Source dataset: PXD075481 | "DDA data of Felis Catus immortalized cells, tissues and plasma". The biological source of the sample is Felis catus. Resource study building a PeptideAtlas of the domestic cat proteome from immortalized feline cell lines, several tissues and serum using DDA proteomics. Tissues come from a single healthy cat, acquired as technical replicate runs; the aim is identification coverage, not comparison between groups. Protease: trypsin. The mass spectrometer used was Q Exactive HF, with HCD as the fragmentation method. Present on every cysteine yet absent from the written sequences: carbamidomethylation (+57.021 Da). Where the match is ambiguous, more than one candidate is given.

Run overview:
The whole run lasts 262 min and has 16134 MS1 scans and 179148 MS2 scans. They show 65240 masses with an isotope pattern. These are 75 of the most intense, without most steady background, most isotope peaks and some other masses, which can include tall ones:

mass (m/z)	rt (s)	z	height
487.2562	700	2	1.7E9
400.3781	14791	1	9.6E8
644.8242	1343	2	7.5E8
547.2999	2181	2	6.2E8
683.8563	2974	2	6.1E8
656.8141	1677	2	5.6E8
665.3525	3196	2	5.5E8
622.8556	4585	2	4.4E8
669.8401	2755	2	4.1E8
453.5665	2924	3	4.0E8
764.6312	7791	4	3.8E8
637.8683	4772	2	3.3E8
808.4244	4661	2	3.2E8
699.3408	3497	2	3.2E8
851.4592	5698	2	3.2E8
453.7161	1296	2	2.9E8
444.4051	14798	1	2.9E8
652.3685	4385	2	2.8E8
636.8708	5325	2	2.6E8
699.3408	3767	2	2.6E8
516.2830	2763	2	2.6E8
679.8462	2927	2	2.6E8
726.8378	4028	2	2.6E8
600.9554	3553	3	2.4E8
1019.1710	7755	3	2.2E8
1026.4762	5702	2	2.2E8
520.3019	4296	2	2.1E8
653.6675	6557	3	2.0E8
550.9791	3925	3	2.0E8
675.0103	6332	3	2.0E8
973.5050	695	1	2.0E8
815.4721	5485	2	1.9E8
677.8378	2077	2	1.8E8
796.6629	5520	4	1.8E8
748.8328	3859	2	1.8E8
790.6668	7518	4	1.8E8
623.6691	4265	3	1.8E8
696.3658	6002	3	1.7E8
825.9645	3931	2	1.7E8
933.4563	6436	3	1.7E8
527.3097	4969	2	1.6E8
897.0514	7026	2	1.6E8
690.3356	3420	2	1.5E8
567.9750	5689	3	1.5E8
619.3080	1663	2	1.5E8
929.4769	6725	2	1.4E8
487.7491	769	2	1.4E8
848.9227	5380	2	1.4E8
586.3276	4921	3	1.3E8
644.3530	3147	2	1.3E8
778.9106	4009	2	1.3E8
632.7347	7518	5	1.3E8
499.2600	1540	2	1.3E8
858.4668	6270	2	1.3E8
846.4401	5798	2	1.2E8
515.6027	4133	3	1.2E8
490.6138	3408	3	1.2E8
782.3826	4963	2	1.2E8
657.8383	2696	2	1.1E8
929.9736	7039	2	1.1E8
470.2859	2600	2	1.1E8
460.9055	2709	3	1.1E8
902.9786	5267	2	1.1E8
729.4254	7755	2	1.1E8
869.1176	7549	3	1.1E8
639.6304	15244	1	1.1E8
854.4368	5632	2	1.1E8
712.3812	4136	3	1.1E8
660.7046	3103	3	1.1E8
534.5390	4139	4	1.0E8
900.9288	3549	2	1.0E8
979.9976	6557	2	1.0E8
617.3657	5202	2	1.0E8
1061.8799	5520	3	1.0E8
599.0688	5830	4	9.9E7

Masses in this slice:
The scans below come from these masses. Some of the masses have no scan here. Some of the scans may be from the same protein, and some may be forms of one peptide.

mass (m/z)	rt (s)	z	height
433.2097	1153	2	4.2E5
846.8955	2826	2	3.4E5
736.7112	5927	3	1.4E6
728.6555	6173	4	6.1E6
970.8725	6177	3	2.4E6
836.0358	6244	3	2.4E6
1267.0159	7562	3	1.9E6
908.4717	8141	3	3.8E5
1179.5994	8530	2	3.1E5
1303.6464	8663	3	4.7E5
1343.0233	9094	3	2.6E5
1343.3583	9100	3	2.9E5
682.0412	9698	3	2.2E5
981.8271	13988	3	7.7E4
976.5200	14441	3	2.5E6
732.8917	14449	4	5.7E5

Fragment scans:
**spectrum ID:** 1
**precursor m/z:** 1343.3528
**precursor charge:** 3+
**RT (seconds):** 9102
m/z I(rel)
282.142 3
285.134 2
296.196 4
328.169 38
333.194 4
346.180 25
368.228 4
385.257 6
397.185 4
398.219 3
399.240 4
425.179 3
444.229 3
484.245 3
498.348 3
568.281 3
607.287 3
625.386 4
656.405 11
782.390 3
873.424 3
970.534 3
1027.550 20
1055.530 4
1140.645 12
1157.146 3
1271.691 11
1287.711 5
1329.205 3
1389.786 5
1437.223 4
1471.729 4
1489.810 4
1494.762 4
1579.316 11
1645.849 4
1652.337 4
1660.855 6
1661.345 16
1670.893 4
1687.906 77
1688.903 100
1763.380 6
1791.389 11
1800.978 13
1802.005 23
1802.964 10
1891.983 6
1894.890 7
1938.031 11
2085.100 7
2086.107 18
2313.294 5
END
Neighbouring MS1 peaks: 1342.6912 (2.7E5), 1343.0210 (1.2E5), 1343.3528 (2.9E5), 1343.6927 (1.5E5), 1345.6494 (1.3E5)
Peptide call: MLTVGGFYGLDESDLDKVFHLPTTTFIGGQESALPLR as its M+3 isotope (confidence 0.90)
Protein: 2-oxoglutarate dehydrogenase complex component E1 (OGDH, A0ABI7XWC9)
Ion assignments:
y3 +PLR	385.257
y4 +L	498.348
y6 +SA	656.405
y9 +GQE	970.534
y10 +G	1027.550
y11 +I	1140.645
y12 +F	1287.711
y14 +TT	1489.810
y16 +PT	1687.906
y17 +L	1800.978
y18 +H	1938.031
y19 +F	2085.100
b3 +MLT	346.180
y3-NH3	368.228
y16-NH3	1670.893
b3-H2O	328.169
int(FH)	285.134
int(FHL)	398.219
int(GGFY)	425.179
y16 iso1	1688.903
y19 iso1	2086.107

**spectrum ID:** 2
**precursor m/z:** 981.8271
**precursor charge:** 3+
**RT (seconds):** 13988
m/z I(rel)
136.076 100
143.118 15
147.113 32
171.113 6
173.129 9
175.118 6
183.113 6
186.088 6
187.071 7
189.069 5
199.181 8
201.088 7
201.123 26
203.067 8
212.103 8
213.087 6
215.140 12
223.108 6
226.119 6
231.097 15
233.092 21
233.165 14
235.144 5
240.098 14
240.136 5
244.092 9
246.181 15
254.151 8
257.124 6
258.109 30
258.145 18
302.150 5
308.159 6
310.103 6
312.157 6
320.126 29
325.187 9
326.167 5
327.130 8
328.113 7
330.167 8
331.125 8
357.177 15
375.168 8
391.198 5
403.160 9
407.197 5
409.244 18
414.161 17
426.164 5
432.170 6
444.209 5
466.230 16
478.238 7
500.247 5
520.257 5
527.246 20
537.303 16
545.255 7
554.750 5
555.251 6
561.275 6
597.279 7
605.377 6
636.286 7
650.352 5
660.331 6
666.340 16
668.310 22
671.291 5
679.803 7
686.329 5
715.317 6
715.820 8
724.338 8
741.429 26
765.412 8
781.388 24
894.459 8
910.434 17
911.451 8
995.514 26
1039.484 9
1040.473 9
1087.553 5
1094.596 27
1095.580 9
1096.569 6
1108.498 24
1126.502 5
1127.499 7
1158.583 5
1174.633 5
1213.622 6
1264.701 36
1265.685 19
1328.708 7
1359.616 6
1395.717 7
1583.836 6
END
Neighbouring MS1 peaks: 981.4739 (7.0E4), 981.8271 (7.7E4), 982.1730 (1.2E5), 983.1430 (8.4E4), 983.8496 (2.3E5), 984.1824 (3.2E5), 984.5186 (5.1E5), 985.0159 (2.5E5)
Peptide call: LSDQTILFQGAGEAALGIAHLIVM[Oxidation]AMEK (confidence 0.90)
Protein: Malic enzyme (ME1, A0ABI7X4M8)
Ion assignments:
y1 +K	147.113
y3 +ME	407.197
y4 +A	478.238
y6 +VM[Oxidation]	724.338
y9 +HLI	1087.553
y10 +A	1158.583
y12 +GI	1328.708
b2 +LS	201.123
b4 +DQ	444.209
b5 +T	545.255
y2-H2O	258.145
y5-CH4SO	561.275
y10-CH4SO	1094.596
y12-CH4SO	1264.701
b2-H2O	183.113
b5-H2O	527.246
b12-H2O	1213.622
a2	173.129

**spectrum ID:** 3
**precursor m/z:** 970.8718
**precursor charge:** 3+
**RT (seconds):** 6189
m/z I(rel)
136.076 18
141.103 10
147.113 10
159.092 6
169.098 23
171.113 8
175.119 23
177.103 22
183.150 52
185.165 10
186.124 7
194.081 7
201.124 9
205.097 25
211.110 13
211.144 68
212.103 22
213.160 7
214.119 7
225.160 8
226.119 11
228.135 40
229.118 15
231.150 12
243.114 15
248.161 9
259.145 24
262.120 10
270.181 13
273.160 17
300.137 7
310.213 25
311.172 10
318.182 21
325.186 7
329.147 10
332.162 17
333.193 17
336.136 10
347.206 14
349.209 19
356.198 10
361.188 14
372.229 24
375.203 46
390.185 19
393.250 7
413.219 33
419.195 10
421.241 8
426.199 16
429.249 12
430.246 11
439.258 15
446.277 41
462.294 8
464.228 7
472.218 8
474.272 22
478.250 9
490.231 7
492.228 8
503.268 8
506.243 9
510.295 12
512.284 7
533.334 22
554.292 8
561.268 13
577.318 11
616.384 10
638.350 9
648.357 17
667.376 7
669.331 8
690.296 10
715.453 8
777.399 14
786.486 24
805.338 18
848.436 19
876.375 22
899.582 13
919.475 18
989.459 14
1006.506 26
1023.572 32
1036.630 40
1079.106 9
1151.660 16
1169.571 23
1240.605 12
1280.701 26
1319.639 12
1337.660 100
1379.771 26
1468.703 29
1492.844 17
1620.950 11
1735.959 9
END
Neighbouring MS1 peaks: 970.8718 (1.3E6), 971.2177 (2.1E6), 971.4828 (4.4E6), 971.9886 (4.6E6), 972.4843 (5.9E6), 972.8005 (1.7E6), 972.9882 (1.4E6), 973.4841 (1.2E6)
Peptide call: VQPLVEAQPNVDKLVEDHLAVQSLIR (confidence 0.99)
Protein: 2-oxoglutarate dehydrogenase complex component E1 (OGDH, A0ABI7XWC9)
Ion assignments:
y1 +R	175.119
y5	616.384
y6 +V	715.453
y7 +A	786.486
y8 +L	899.582
y9 +H	1036.630
y10 +D	1151.660
y11 +E	1280.701
y12 +V	1379.771
y13 +L	1492.844
y14 +K	1620.950
y15 +D	1735.959
y18++ +PNV	1023.572
b2 +VQ	228.135
b3 +P	325.186
y19-NH3++	1079.106
b2-NH3	211.110
b4-NH3	421.241
int(PLV)	310.213
int(PNV)	311.172
int(EAQ)	329.147
int(EAQP)	426.199
int(PLVE)	439.258
int(PLVEA)	510.295
int(PNVDK)	554.292
int(PLVEAQ)	638.350
int(PNVDKL)	667.376
Probably mixed in: GFLGVMPAYSAAEDALTTK (2+), giving y1 147.113, b2 205.097, y2 248.161, b3 318.182, y3 349.209, b4 375.203, y4 462.294, b5 474.272, y5 533.334, y6 648.357, y7 777.399, y8 848.436, y9 919.475, y10 1006.506, y11 1169.571, y12 1240.605, y13 1337.660, y14 1468.703

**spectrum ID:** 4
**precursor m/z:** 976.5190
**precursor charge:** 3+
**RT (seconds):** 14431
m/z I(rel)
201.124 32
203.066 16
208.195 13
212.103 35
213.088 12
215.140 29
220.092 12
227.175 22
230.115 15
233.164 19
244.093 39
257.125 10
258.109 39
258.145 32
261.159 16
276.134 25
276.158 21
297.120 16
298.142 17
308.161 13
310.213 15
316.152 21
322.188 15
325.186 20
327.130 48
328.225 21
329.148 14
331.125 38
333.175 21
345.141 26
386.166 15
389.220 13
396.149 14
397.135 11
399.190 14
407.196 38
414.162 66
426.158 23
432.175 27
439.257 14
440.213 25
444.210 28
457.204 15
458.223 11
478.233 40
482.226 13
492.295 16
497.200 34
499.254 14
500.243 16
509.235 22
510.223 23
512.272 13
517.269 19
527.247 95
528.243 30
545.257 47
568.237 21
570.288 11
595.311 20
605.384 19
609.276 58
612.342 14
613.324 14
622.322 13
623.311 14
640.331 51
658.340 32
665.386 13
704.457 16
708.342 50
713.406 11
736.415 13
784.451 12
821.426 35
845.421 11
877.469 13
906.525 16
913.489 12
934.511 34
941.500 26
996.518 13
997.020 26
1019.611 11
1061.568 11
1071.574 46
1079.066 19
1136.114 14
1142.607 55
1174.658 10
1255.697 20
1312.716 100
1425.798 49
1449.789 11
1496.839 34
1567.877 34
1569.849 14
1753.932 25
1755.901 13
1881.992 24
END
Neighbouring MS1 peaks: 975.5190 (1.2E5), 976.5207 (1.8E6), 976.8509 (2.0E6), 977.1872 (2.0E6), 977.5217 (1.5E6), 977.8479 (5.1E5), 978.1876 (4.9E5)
Compared with scan 2, this peptide measures about 15.92 Da lighter. The peaks in common include scan 2's b2, b4, b5, y3 and y4.
Peptide call: LSDQTILFQGAGEAALGIAHLIVMAMEK (confidence 0.99)
Protein: Malic enzyme (ME1, A0ABI7X4M8)
Ion assignments:
y2 +EK	276.158
y3 +M	407.196
y4 +A	478.233
y5 +M	609.276
y6 +V	708.342
y7 +I	821.426
y8 +L	934.511
y9 +H	1071.574
y10 +A	1142.607
y11 +I	1255.697
y12 +G	1312.716
y13 +L	1425.798
y13++	713.406
y14 +A	1496.839
y15 +A	1567.877
y17 +GE	1753.932
y17++	877.469
y19 +GA	1881.992
y19++	941.500
y21++ +FQ	1079.066
b2 +LS	201.124
b3 +D	316.152
b4 +Q	444.210
b5 +T	545.257
b6 +I	658.340
y2-H2O	258.145
y20-H2O++	996.518
y20-NH3++	997.020
b3-H2O	298.142
b5-H2O	527.247
b6-H2O	640.331
int(SD)	203.066
int(QT-H2O)	212.103
int(TI)	215.140
int(IL)	227.175
int(QT)	230.115
int(LF-CO)	233.164
int(DQ)	244.093
int(QGA)	257.125
int(AGE)	258.109
int(LF)	261.159
int(FQ)	276.134
int(TIL-H2O)	310.213
int(IAH)	322.188
int(DQT-H2O)	327.130
int(TIL)	328.225
int(AGEA)	329.148
int(SDQ)	331.125
int(DQT)	345.141
int(LFQ)	389.220
int(SDQT)	432.175
int(DQTI)	458.223

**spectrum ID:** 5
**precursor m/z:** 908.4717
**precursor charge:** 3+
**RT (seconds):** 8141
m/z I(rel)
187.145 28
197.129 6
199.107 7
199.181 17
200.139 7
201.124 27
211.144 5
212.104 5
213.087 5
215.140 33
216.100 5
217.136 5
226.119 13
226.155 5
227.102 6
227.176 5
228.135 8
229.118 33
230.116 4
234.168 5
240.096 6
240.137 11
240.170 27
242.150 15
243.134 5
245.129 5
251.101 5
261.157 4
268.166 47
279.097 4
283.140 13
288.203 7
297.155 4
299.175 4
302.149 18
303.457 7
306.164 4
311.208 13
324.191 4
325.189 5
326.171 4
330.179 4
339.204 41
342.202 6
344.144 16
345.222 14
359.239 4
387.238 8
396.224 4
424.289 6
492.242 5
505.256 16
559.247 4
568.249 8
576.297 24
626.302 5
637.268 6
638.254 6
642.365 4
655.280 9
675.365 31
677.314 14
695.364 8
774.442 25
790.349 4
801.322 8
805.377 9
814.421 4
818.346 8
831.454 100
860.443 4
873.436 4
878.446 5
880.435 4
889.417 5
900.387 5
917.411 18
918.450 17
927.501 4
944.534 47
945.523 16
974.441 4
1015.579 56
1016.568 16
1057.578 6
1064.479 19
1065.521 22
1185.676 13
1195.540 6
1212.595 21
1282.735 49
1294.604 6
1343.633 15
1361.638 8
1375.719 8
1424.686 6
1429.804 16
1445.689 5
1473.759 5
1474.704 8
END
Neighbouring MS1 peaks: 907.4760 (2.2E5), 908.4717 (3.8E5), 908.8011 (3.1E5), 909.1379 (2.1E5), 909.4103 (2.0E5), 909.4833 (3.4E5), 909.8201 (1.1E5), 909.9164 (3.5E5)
Peptide call: TLYPGQGNNSYVFPGIALGVVACGLR (confidence 0.99)
Protein: Malic enzyme (ME1, A0ABI7X4M8)
Ion assignments:
y2 +LR	288.203
y3 +G	345.222
y4 +C	505.256
y5 +A	576.297
y6 +V	675.365
y7 +V	774.442
y8 +G	831.454
y9 +L	944.534
y10 +A	1015.579
y12 +GI	1185.676
y13 +P	1282.735
y14 +F	1429.804
b2 +TL	215.140
b11	1195.540
b12 +V	1294.604
y8-NH3	814.421
y9-NH3	927.501
b2-H2O	197.129
a2	187.145
int(GIA)	242.150
int(PGI)	268.166
int(PGQ)	283.140
int(FPG)	302.149
int(PGIA)	339.204
int(PGQGNN)	568.249

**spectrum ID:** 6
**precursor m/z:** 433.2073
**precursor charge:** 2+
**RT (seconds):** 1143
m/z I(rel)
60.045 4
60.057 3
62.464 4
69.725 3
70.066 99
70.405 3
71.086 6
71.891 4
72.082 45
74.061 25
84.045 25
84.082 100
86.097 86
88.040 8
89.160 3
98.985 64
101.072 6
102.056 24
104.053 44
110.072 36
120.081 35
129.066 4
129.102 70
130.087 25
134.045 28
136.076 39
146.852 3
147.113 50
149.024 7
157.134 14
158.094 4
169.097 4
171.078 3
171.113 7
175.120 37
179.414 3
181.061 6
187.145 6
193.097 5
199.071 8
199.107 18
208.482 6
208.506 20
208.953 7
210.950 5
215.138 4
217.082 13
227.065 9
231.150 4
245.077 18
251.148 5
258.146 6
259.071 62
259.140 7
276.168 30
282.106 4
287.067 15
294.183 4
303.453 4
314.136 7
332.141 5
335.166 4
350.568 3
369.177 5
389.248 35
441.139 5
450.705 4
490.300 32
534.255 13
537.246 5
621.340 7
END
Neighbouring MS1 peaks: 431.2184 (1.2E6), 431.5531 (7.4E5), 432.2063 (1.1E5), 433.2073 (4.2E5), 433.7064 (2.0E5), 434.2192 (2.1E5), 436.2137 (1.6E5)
Peptide call: EDMTLTR (confidence 0.98)
Protein: UBC core domain-containing protein (LOC123385946, A0ABI7Y074)
Ion assignments:
y1 +R	175.120
y2 +T	276.168
y3 +L	389.248
y4 +T	490.300
y5 +M	621.340
b2 +ED	245.077
y1-NH3	158.094
y2-NH3	259.140
b2-H2O	227.065
a1	102.056
a2	217.082
Imm-T	74.061
Imm-E-H2O	84.045
Imm-L/I	86.097
Imm-D	88.040
Imm-M	104.053

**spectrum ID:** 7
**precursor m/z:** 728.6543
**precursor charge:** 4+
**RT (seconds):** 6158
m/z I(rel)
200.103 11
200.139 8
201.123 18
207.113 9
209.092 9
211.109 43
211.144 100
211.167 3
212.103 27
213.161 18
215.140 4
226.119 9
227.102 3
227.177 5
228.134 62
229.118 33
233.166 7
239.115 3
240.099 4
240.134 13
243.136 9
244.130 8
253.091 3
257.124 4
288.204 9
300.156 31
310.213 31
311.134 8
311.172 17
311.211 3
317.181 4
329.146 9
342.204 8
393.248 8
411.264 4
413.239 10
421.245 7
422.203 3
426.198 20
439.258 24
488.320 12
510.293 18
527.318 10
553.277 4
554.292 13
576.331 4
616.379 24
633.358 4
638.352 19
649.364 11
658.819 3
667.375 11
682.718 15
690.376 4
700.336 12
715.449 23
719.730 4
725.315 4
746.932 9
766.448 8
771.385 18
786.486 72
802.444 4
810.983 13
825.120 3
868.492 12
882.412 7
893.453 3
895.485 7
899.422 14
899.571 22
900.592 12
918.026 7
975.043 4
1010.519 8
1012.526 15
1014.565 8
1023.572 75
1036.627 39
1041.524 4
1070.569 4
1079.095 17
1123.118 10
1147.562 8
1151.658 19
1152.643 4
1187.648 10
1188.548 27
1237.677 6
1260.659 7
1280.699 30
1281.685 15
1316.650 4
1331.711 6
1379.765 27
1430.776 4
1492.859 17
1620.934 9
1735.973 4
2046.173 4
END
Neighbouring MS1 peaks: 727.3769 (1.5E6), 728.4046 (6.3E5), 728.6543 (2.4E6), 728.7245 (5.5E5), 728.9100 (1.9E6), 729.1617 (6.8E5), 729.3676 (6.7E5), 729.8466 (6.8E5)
Relative to scan 3, this peptide measures about 0.99 Da heavier. Shared peaks include that scan's y9, y10, y11, y12, y13, y14, y15 and y18++.
Peptide call: VQ[Deamidated]PLVEAQPNVDKLVEDHLAVQSLIR (confidence 0.55) / VQPLVEAQPNVDKLVEDHLAVQSLIR as its M+1 isotope (confidence 0.15) / other (confidence 0.30)
The extra dalton could be deamidation or an isotope peak.
Protein: 2-oxoglutarate dehydrogenase complex component E1 (OGDH, A0ABI7XWC9), if the peptide is right
Ion assignments under the best match:
y2 +IR	288.204
y4 +SL	488.320
y5 +Q	616.379
y6 +V	715.449
y7 +A	786.486
y8 +L	899.571
y9 +H	1036.627
y10 +D	1151.658
y10++	576.331
y11 +E	1280.699
y12 +V	1379.765
y13 +L	1492.859
y13++	746.932
y14 +K	1620.934
y14++	810.983
y15 +D	1735.973
y15++	868.492
y16++ +V	918.026
y17++ +N	975.043
y18++ +P	1023.572
y18+++	682.718
y20++ +AQ	1123.118
y21++ +E	1187.648
y22+++ +V	825.120
b2 +VQ[Deamidated]	229.118
b4 +PL	439.258
b6 +VE	667.375
y18-H2O++	1014.565
y19-NH3++	1079.095
b2-H2O	211.109
b4-H2O	421.245
b6-H2O	649.364
a2	201.123
a4	411.264
int(AQ)	200.103
int(VQ-CO)	200.139
int(PL)	211.144
int(PN)	212.103
int(LV)	213.161
int(QP)	226.119
int(Q[Deamidated]P)	227.102
int(LI)	227.177
int(VQ)	228.134
int(DK)	244.130
int(VEA)	300.156
int(PLV)	310.213
int(EAQ-H2O)	311.134
int(PNV)	311.172
int(EAQ)	329.146
int(LVE)	342.204
int(LVEA)	413.239
int(EAQP)	426.198
int(PLVEA)	510.293
int(PNVDK)	554.292
int(PLVEAQ)	638.352

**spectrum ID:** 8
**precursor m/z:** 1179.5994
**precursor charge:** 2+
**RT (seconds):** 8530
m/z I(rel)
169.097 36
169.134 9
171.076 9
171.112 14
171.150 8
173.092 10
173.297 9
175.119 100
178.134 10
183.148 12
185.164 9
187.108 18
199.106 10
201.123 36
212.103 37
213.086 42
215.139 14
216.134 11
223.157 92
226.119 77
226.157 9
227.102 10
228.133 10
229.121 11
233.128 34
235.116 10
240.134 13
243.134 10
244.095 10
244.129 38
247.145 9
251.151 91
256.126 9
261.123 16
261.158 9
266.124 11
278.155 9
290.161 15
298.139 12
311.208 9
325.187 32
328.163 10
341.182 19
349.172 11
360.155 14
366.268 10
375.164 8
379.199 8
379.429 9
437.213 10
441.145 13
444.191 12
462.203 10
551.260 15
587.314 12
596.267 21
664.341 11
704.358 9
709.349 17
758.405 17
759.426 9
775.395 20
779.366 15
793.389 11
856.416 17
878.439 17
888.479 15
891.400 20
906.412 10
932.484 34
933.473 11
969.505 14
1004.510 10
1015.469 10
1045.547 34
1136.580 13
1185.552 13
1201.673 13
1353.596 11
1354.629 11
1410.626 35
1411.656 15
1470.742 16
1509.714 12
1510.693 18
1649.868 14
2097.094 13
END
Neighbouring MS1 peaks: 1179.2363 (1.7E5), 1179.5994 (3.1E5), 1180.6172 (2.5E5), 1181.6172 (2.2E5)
Peptide call: HITDEIFLTTAEVIAQQVSDK (confidence 0.99)
Protein: Malic enzyme (ME1, A0ABI7X4M8)
Ion assignments:
y3 +SDK	349.172
y6 +QQV	704.358
y7 +A	775.395
y8 +I	888.479
y15	1649.868
b2 +HI	251.151
b5 +TDE	596.267
b6 +I	709.349
b7 +F	856.416
b8 +L	969.505
b13	1470.742
b19	2097.094
y2-H2O	244.129
y19-H2O++	1045.547
a2	223.157
int(AQQ)	328.163

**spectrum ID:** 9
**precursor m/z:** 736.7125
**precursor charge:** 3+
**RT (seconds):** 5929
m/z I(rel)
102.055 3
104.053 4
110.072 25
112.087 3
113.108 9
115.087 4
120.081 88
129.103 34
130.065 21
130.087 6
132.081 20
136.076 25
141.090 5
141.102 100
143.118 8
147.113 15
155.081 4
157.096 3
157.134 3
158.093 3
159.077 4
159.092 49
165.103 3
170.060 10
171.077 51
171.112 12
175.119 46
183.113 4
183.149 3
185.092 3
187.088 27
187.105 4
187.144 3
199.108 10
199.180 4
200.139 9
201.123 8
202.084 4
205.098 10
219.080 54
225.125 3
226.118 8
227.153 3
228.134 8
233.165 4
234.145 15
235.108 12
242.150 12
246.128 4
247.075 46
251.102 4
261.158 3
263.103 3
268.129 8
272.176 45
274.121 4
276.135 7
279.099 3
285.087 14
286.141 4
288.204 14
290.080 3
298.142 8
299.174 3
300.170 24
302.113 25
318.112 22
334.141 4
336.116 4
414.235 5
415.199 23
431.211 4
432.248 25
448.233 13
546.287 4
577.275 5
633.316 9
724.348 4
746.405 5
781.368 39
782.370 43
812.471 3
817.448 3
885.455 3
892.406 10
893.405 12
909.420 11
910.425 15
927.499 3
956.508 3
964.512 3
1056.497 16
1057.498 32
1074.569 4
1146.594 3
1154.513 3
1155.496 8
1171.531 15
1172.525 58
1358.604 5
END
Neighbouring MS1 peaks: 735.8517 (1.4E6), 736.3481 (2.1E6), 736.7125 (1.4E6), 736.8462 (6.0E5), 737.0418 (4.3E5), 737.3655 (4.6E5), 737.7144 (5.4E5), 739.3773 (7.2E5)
Peptide call: DMAAFNDRPIIFALSNPTSK (confidence 0.99)
Protein: Malic enzyme (ME1, A0ABI7X4M8)
Ion assignments:
y1 +K	147.113
y2 +S	234.145
y4 +PT	432.248
y5 +N	546.287
y6 +S	633.316
y7 +L	746.405
y8 +A	817.448
y9 +F	964.512
b2 +DM	247.075
b3 +A	318.112
y1-H2O	129.103
y1-NH3	130.087
y4-H2O	414.235
a2	219.080
int(PTS-H2O)	268.129
int(MAA)	274.121
int(PTS)	286.141
Imm-M	104.053
Imm-R-NH3	112.087
Imm-F	120.081
Probably mixed in: LWDFQGFECIR (2+), giving y1 175.119, y2 288.204, b2 300.170, b3 415.199, y3 448.233, y4 577.275, y5 724.348, y6 781.368, y7 909.420, y8 1056.497

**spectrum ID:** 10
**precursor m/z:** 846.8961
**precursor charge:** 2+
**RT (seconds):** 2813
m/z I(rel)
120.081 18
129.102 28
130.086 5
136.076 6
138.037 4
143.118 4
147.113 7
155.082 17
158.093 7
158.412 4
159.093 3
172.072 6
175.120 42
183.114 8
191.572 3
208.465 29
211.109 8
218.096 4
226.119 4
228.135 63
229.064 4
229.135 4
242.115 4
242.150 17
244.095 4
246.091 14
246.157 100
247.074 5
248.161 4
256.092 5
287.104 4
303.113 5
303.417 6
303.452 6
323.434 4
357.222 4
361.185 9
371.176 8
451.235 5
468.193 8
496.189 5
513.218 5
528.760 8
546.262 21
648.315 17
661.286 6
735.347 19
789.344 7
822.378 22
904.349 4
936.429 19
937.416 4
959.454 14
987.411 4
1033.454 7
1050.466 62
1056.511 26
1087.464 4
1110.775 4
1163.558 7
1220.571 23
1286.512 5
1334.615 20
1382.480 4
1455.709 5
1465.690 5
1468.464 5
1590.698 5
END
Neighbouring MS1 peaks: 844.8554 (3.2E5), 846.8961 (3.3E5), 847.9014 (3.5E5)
Peptide call: INMNGINNSSGMVDAR (confidence 0.99)
Protein: a variant or close relative of UBC core domain-containing protein (LOC123385946, A0ABI7Y074)
Ion assignments:
y1 +R	175.120
y2 +A	246.157
y3 +D	361.185
y6 +GMV	648.315
y7 +S	735.347
y8 +S	822.378
y9 +N	936.429
y10 +N	1050.466
y11 +I	1163.558
y12 +G	1220.571
y13 +N	1334.615
b2 +IN	228.135
y1-NH3	158.093
b2-NH3	211.109
b5-NH3	513.218
int(NG)	172.072
int(NM-CO)	218.096
int(NM)	246.091
int(MNG)	303.113

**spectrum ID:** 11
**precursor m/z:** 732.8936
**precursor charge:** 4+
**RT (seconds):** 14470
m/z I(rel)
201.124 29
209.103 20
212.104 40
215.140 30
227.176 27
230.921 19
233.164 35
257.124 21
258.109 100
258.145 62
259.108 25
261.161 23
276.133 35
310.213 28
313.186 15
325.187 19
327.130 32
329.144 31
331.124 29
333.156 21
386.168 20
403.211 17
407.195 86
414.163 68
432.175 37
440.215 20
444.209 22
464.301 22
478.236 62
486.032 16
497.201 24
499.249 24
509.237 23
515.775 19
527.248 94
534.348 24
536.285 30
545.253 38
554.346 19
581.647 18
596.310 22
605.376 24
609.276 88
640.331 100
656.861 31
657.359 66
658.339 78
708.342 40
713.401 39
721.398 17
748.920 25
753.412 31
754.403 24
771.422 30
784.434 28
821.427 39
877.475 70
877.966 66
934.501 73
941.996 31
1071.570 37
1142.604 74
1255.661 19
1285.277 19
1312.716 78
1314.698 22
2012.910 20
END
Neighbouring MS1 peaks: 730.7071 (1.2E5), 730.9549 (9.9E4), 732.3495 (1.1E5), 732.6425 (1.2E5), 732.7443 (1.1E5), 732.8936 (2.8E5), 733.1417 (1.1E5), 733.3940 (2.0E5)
Peptide call: LSDQTILFQGAGEAALGIAHLIVMAMEK as its M+1 isotope (confidence 0.95)
Protein: Malic enzyme (ME1, A0ABI7X4M8)
Ion assignments:
y3 +MEK	407.195
y4 +A	478.236
y5 +M	609.276
y6 +V	708.342
y7 +I	821.427
y8 +L	934.501
y9 +H	1071.570
y9++	536.285
y10 +A	1142.604
y12 +GI	1312.716
y12++	656.861
y13++ +L	713.401
y14++ +A	748.920
y15++ +A	784.434
y17++ +GE	877.475
b2 +LS	201.124
b4 +DQ	444.209
b5 +T	545.253
b6 +I	658.339
b7 +L	771.422
y2-H2O	258.145
b5-H2O	527.248
b6-H2O	640.331
b7-H2O	753.412
b7-NH3	754.403
int(AH)	209.103
int(TI)	215.140
int(IL)	227.176
int(LF-CO)	233.164
int(QGA)	257.124
int(AGE)	258.109
int(LF)	261.161
int(FQ)	276.133
int(AALG)	313.186
int(AGEA)	329.144
int(SDQ)	331.124
int(FQG)	333.156
int(SDQT)	432.175
y12++ iso1	657.359

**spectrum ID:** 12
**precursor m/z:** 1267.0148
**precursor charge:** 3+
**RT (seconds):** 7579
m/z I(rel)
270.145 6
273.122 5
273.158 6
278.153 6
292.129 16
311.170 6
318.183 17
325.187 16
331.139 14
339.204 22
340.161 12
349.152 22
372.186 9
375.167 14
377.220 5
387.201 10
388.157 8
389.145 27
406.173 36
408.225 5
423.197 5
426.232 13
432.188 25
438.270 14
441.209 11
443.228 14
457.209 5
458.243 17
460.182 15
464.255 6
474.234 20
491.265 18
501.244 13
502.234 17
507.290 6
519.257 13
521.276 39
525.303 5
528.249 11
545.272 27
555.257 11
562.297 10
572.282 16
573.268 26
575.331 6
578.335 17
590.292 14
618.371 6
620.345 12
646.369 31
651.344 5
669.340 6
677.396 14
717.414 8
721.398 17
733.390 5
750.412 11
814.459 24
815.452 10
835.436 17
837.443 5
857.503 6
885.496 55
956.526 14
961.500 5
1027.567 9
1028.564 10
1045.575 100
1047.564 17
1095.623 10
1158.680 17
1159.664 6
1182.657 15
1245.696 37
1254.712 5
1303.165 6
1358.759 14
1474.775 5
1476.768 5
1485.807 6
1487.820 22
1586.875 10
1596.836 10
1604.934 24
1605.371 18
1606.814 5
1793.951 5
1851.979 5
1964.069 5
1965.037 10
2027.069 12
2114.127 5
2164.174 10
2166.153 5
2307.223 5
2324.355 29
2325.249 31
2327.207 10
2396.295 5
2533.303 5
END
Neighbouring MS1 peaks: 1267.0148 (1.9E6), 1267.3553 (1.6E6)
Peptide call: NSFGLAPAAPLQVHAPLSPN[Deamidated]QTVEISLPLNTVGSVMK (confidence 0.45) / NSFGLAPAAPLQVHAPLSPNQ[Deamidated]TVEISLPLNTVGSVMK (confidence 0.30) / other (confidence 0.25)
Same sequence; the site is what is uncertain.
Protein: a variant or close relative of AP complex subunit beta (AP2B1, A0ABI7YT77), if the peptide is right
Ion assignments under the best match:
y2 +MK	278.153
y3 +V	377.220
y4 +S	464.255
y5 +G	521.276
y6 +V	620.345
y7 +T	721.398
y8 +N	835.436
y10 +PL	1045.575
y12 +SL	1245.696
y13 +I	1358.759
y14 +E	1487.820
y15 +V	1586.875
y22	2325.249
y23 +A	2396.295
y24 +H	2533.303
y28++	1485.807
y31++ +PAA	1605.371
b3 +NSF	349.152
b4 +G	406.173
b5 +L	519.257
b6 +A	590.292
b15	1474.775
y10-H2O	1027.567
y22-H2O	2307.223
y31-NH3++	1596.836
b3-H2O	331.139
b4-H2O	388.157
b4-NH3	389.145
b5-H2O	501.244
b5-NH3	502.234
b6-H2O	572.282
b6-NH3	573.268
b7-H2O	669.340
b19-NH3	1851.979
a5	491.265
a6	562.297
int(SFG)	292.129
int(APAA)	311.170
int(FGL)	318.183
int(PLN)	325.187
int(PLQ)	339.204
int(NTVG)	372.186
int(PLQV)	438.270
int(PLNTV)	525.303
int(PLQVH)	575.331
int(PAAPLQ)	578.335
int(PLQVHA)	646.369
y10-H2O iso1	1028.564

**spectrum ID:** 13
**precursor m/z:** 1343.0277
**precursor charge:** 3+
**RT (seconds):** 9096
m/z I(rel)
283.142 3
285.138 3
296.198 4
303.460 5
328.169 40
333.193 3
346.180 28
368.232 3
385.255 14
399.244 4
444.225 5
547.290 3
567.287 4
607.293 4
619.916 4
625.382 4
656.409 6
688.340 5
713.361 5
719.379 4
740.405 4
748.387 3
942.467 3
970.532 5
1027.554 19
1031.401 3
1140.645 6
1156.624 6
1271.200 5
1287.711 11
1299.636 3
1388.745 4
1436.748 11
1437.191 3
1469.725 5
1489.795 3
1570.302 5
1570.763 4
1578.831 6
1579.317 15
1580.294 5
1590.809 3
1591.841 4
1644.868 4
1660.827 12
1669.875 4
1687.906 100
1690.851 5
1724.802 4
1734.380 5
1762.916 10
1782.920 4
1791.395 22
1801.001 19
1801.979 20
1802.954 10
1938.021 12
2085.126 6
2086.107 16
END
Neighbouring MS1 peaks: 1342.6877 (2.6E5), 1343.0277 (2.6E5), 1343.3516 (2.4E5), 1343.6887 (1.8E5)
Peptide call: MLTVGGFYGLDESDLDKVFHLPTTTFIGGQESALPLR as its M+2 isotope (confidence 0.90)
Protein: 2-oxoglutarate dehydrogenase complex component E1 (OGDH, A0ABI7XWC9)
Ion assignments:
y3 +PLR	385.255
y6 +SAL	656.409
y9 +GQE	970.532
y10 +G	1027.554
y11 +I	1140.645
y12 +F	1287.711
y13 +T	1388.745
y14 +T	1489.795
y16 +PT	1687.906
y17 +L	1801.001
y18 +H	1938.021
y19 +F	2085.126
y21++ +KV	1156.624
y29++	1578.831
b3 +MLT	346.180
y3-NH3	368.232
y16-H2O	1669.875
y29-NH3++	1570.302
b3-H2O	328.169
b7-H2O	688.340

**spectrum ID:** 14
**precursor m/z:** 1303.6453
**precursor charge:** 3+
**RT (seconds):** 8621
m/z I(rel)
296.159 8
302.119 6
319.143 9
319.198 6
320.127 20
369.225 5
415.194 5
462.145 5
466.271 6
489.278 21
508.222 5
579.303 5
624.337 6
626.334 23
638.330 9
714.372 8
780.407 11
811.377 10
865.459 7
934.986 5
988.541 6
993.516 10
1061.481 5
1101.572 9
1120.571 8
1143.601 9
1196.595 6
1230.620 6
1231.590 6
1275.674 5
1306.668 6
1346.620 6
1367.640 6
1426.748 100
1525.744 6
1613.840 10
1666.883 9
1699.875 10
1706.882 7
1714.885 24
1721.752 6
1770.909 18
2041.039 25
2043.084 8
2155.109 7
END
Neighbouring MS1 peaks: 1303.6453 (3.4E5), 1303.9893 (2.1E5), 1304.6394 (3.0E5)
Peptide call: SMTCPPTGLTEDILTHIGNVASSVPVENFTIHGGLSR as its M+1 isotope (confidence 0.90)
Protein: 2-oxoglutarate dehydrogenase complex component E1 (OGDH, A0ABI7XWC9)
Ion assignments:
y5	489.278
y6 +H	626.334
y10	1101.572
y11 +E	1230.620
y13 +PV	1426.748
y16 +SSV	1699.875
y17 +A	1770.909
y20 +GNV	2041.039
y33++	1714.885
b3 +SMT	320.127
b3-H2O	302.119
b4-H2O	462.145
b29-H2O++	1525.744
int(PPT)	296.159

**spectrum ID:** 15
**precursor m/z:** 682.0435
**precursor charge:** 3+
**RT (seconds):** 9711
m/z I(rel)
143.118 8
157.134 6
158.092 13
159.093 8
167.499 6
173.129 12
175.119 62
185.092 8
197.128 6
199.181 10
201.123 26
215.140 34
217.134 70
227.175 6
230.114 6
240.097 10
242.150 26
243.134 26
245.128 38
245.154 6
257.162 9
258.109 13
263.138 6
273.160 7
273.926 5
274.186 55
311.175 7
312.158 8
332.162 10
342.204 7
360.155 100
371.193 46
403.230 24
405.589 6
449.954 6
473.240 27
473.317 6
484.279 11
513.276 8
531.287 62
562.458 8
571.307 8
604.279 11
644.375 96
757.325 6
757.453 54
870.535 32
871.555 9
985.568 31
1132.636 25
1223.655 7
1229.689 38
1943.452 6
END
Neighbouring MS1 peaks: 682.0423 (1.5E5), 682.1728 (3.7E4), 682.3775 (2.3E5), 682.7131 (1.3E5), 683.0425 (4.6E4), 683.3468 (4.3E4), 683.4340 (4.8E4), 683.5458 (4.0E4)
Peptide call: IEQLSPFPFDLLLQEVR (confidence 0.99)
Protein: 2-oxoglutarate dehydrogenase complex component E1 (OGDH, A0ABI7XWC9)
Ion assignments:
y1 +R	175.119
y2 +V	274.186
y3 +E	403.230
y4 +Q	531.287
y5 +L	644.375
y6 +L	757.453
y7 +L	870.535
y8 +D	985.568
y9 +F	1132.636
y10 +P	1229.689
b2 +IE	243.134
b3 +Q	371.193
b4 +L	484.279
b5 +S	571.307
y1-NH3	158.092
y2-NH3	257.162
y4-H2O	513.276
a2	215.140
int(LS-CO)	173.129
int(SP)	185.092
int(LL-CO)	199.181
int(LS)	201.123
int(PF-CO)	217.134
int(LL)	227.175
int(EQ-CO)	230.114
int(EQ-H2O)	240.097
int(QL)	242.150
int(PF)	245.128
int(EQ)	258.109
int(SPF)	332.162
int(DLL)	342.204
int(PFD)	360.155
int(PFDL)	473.240
int(PFPFD)	604.279

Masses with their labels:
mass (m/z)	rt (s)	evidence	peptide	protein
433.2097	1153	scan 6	EDMTLTR	UBC core domain-containing protein (A0ABI7Y074)
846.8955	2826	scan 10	INMNGINNSSGMVDAR	a variant or close relative of UBC core domain-containing protein (A0ABI7Y074)
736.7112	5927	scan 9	DMAAFNDRPIIFALSNPTSK	ME1
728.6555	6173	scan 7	VQ[Deamidated]PLVEAQPNVDKLVEDHLAVQSLIR (uncertain)	OGDH, if the peptide is right
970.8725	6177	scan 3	VQPLVEAQPNVDKLVEDHLAVQSLIR	OGDH
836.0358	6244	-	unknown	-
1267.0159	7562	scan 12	NSFGLAPAAPLQVHAPLSPN[Deamidated]QTVEISLPLNTVGSVMK (only a guess)	a variant or close relative of AP2B1, if the peptide is right
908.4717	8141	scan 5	TLYPGQGNNSYVFPGIALGVVACGLR	ME1
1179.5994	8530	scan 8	HITDEIFLTTAEVIAQQVSDK	ME1
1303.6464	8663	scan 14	SMTCPPTGLTEDILTHIGNVASSVPVENFTIHGGLSR as its M+1 isotope	OGDH
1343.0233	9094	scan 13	MLTVGGFYGLDESDLDKVFHLPTTTFIGGQESALPLR as its M+2 isotope	OGDH
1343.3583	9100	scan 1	MLTVGGFYGLDESDLDKVFHLPTTTFIGGQESALPLR as its M+3 isotope	OGDH
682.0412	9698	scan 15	IEQLSPFPFDLLLQEVR	OGDH
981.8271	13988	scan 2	LSDQTILFQGAGEAALGIAHLIVM[Oxidation]AMEK	ME1
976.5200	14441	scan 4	LSDQTILFQGAGEAALGIAHLIVMAMEK	ME1
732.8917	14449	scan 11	LSDQTILFQGAGEAALGIAHLIVMAMEK as its M+1 isotope	ME1

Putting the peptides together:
- Scans 1, 3, 13, 14 and 15: 4 peptides of 2-oxoglutarate dehydrogenase complex component E1 (OGDH, A0ABI7XWC9). These scans cover residues 287-312, 360-396, 793-829 and 1122-1138 of its 1215 residues. Scan 7 may belong here too.
- Scans 2, 4, 5, 8, 9 and 11: 4 peptides of Malic enzyme (ME1, A0ABI7X4M8). These scans cover residues 304-331, 405-424 and 458-504 of its 584 residues.
- Scans 6 and 10: 2 peptides of UBC core domain-containing protein (LOC123385946, A0ABI7Y074) or of its close relatives.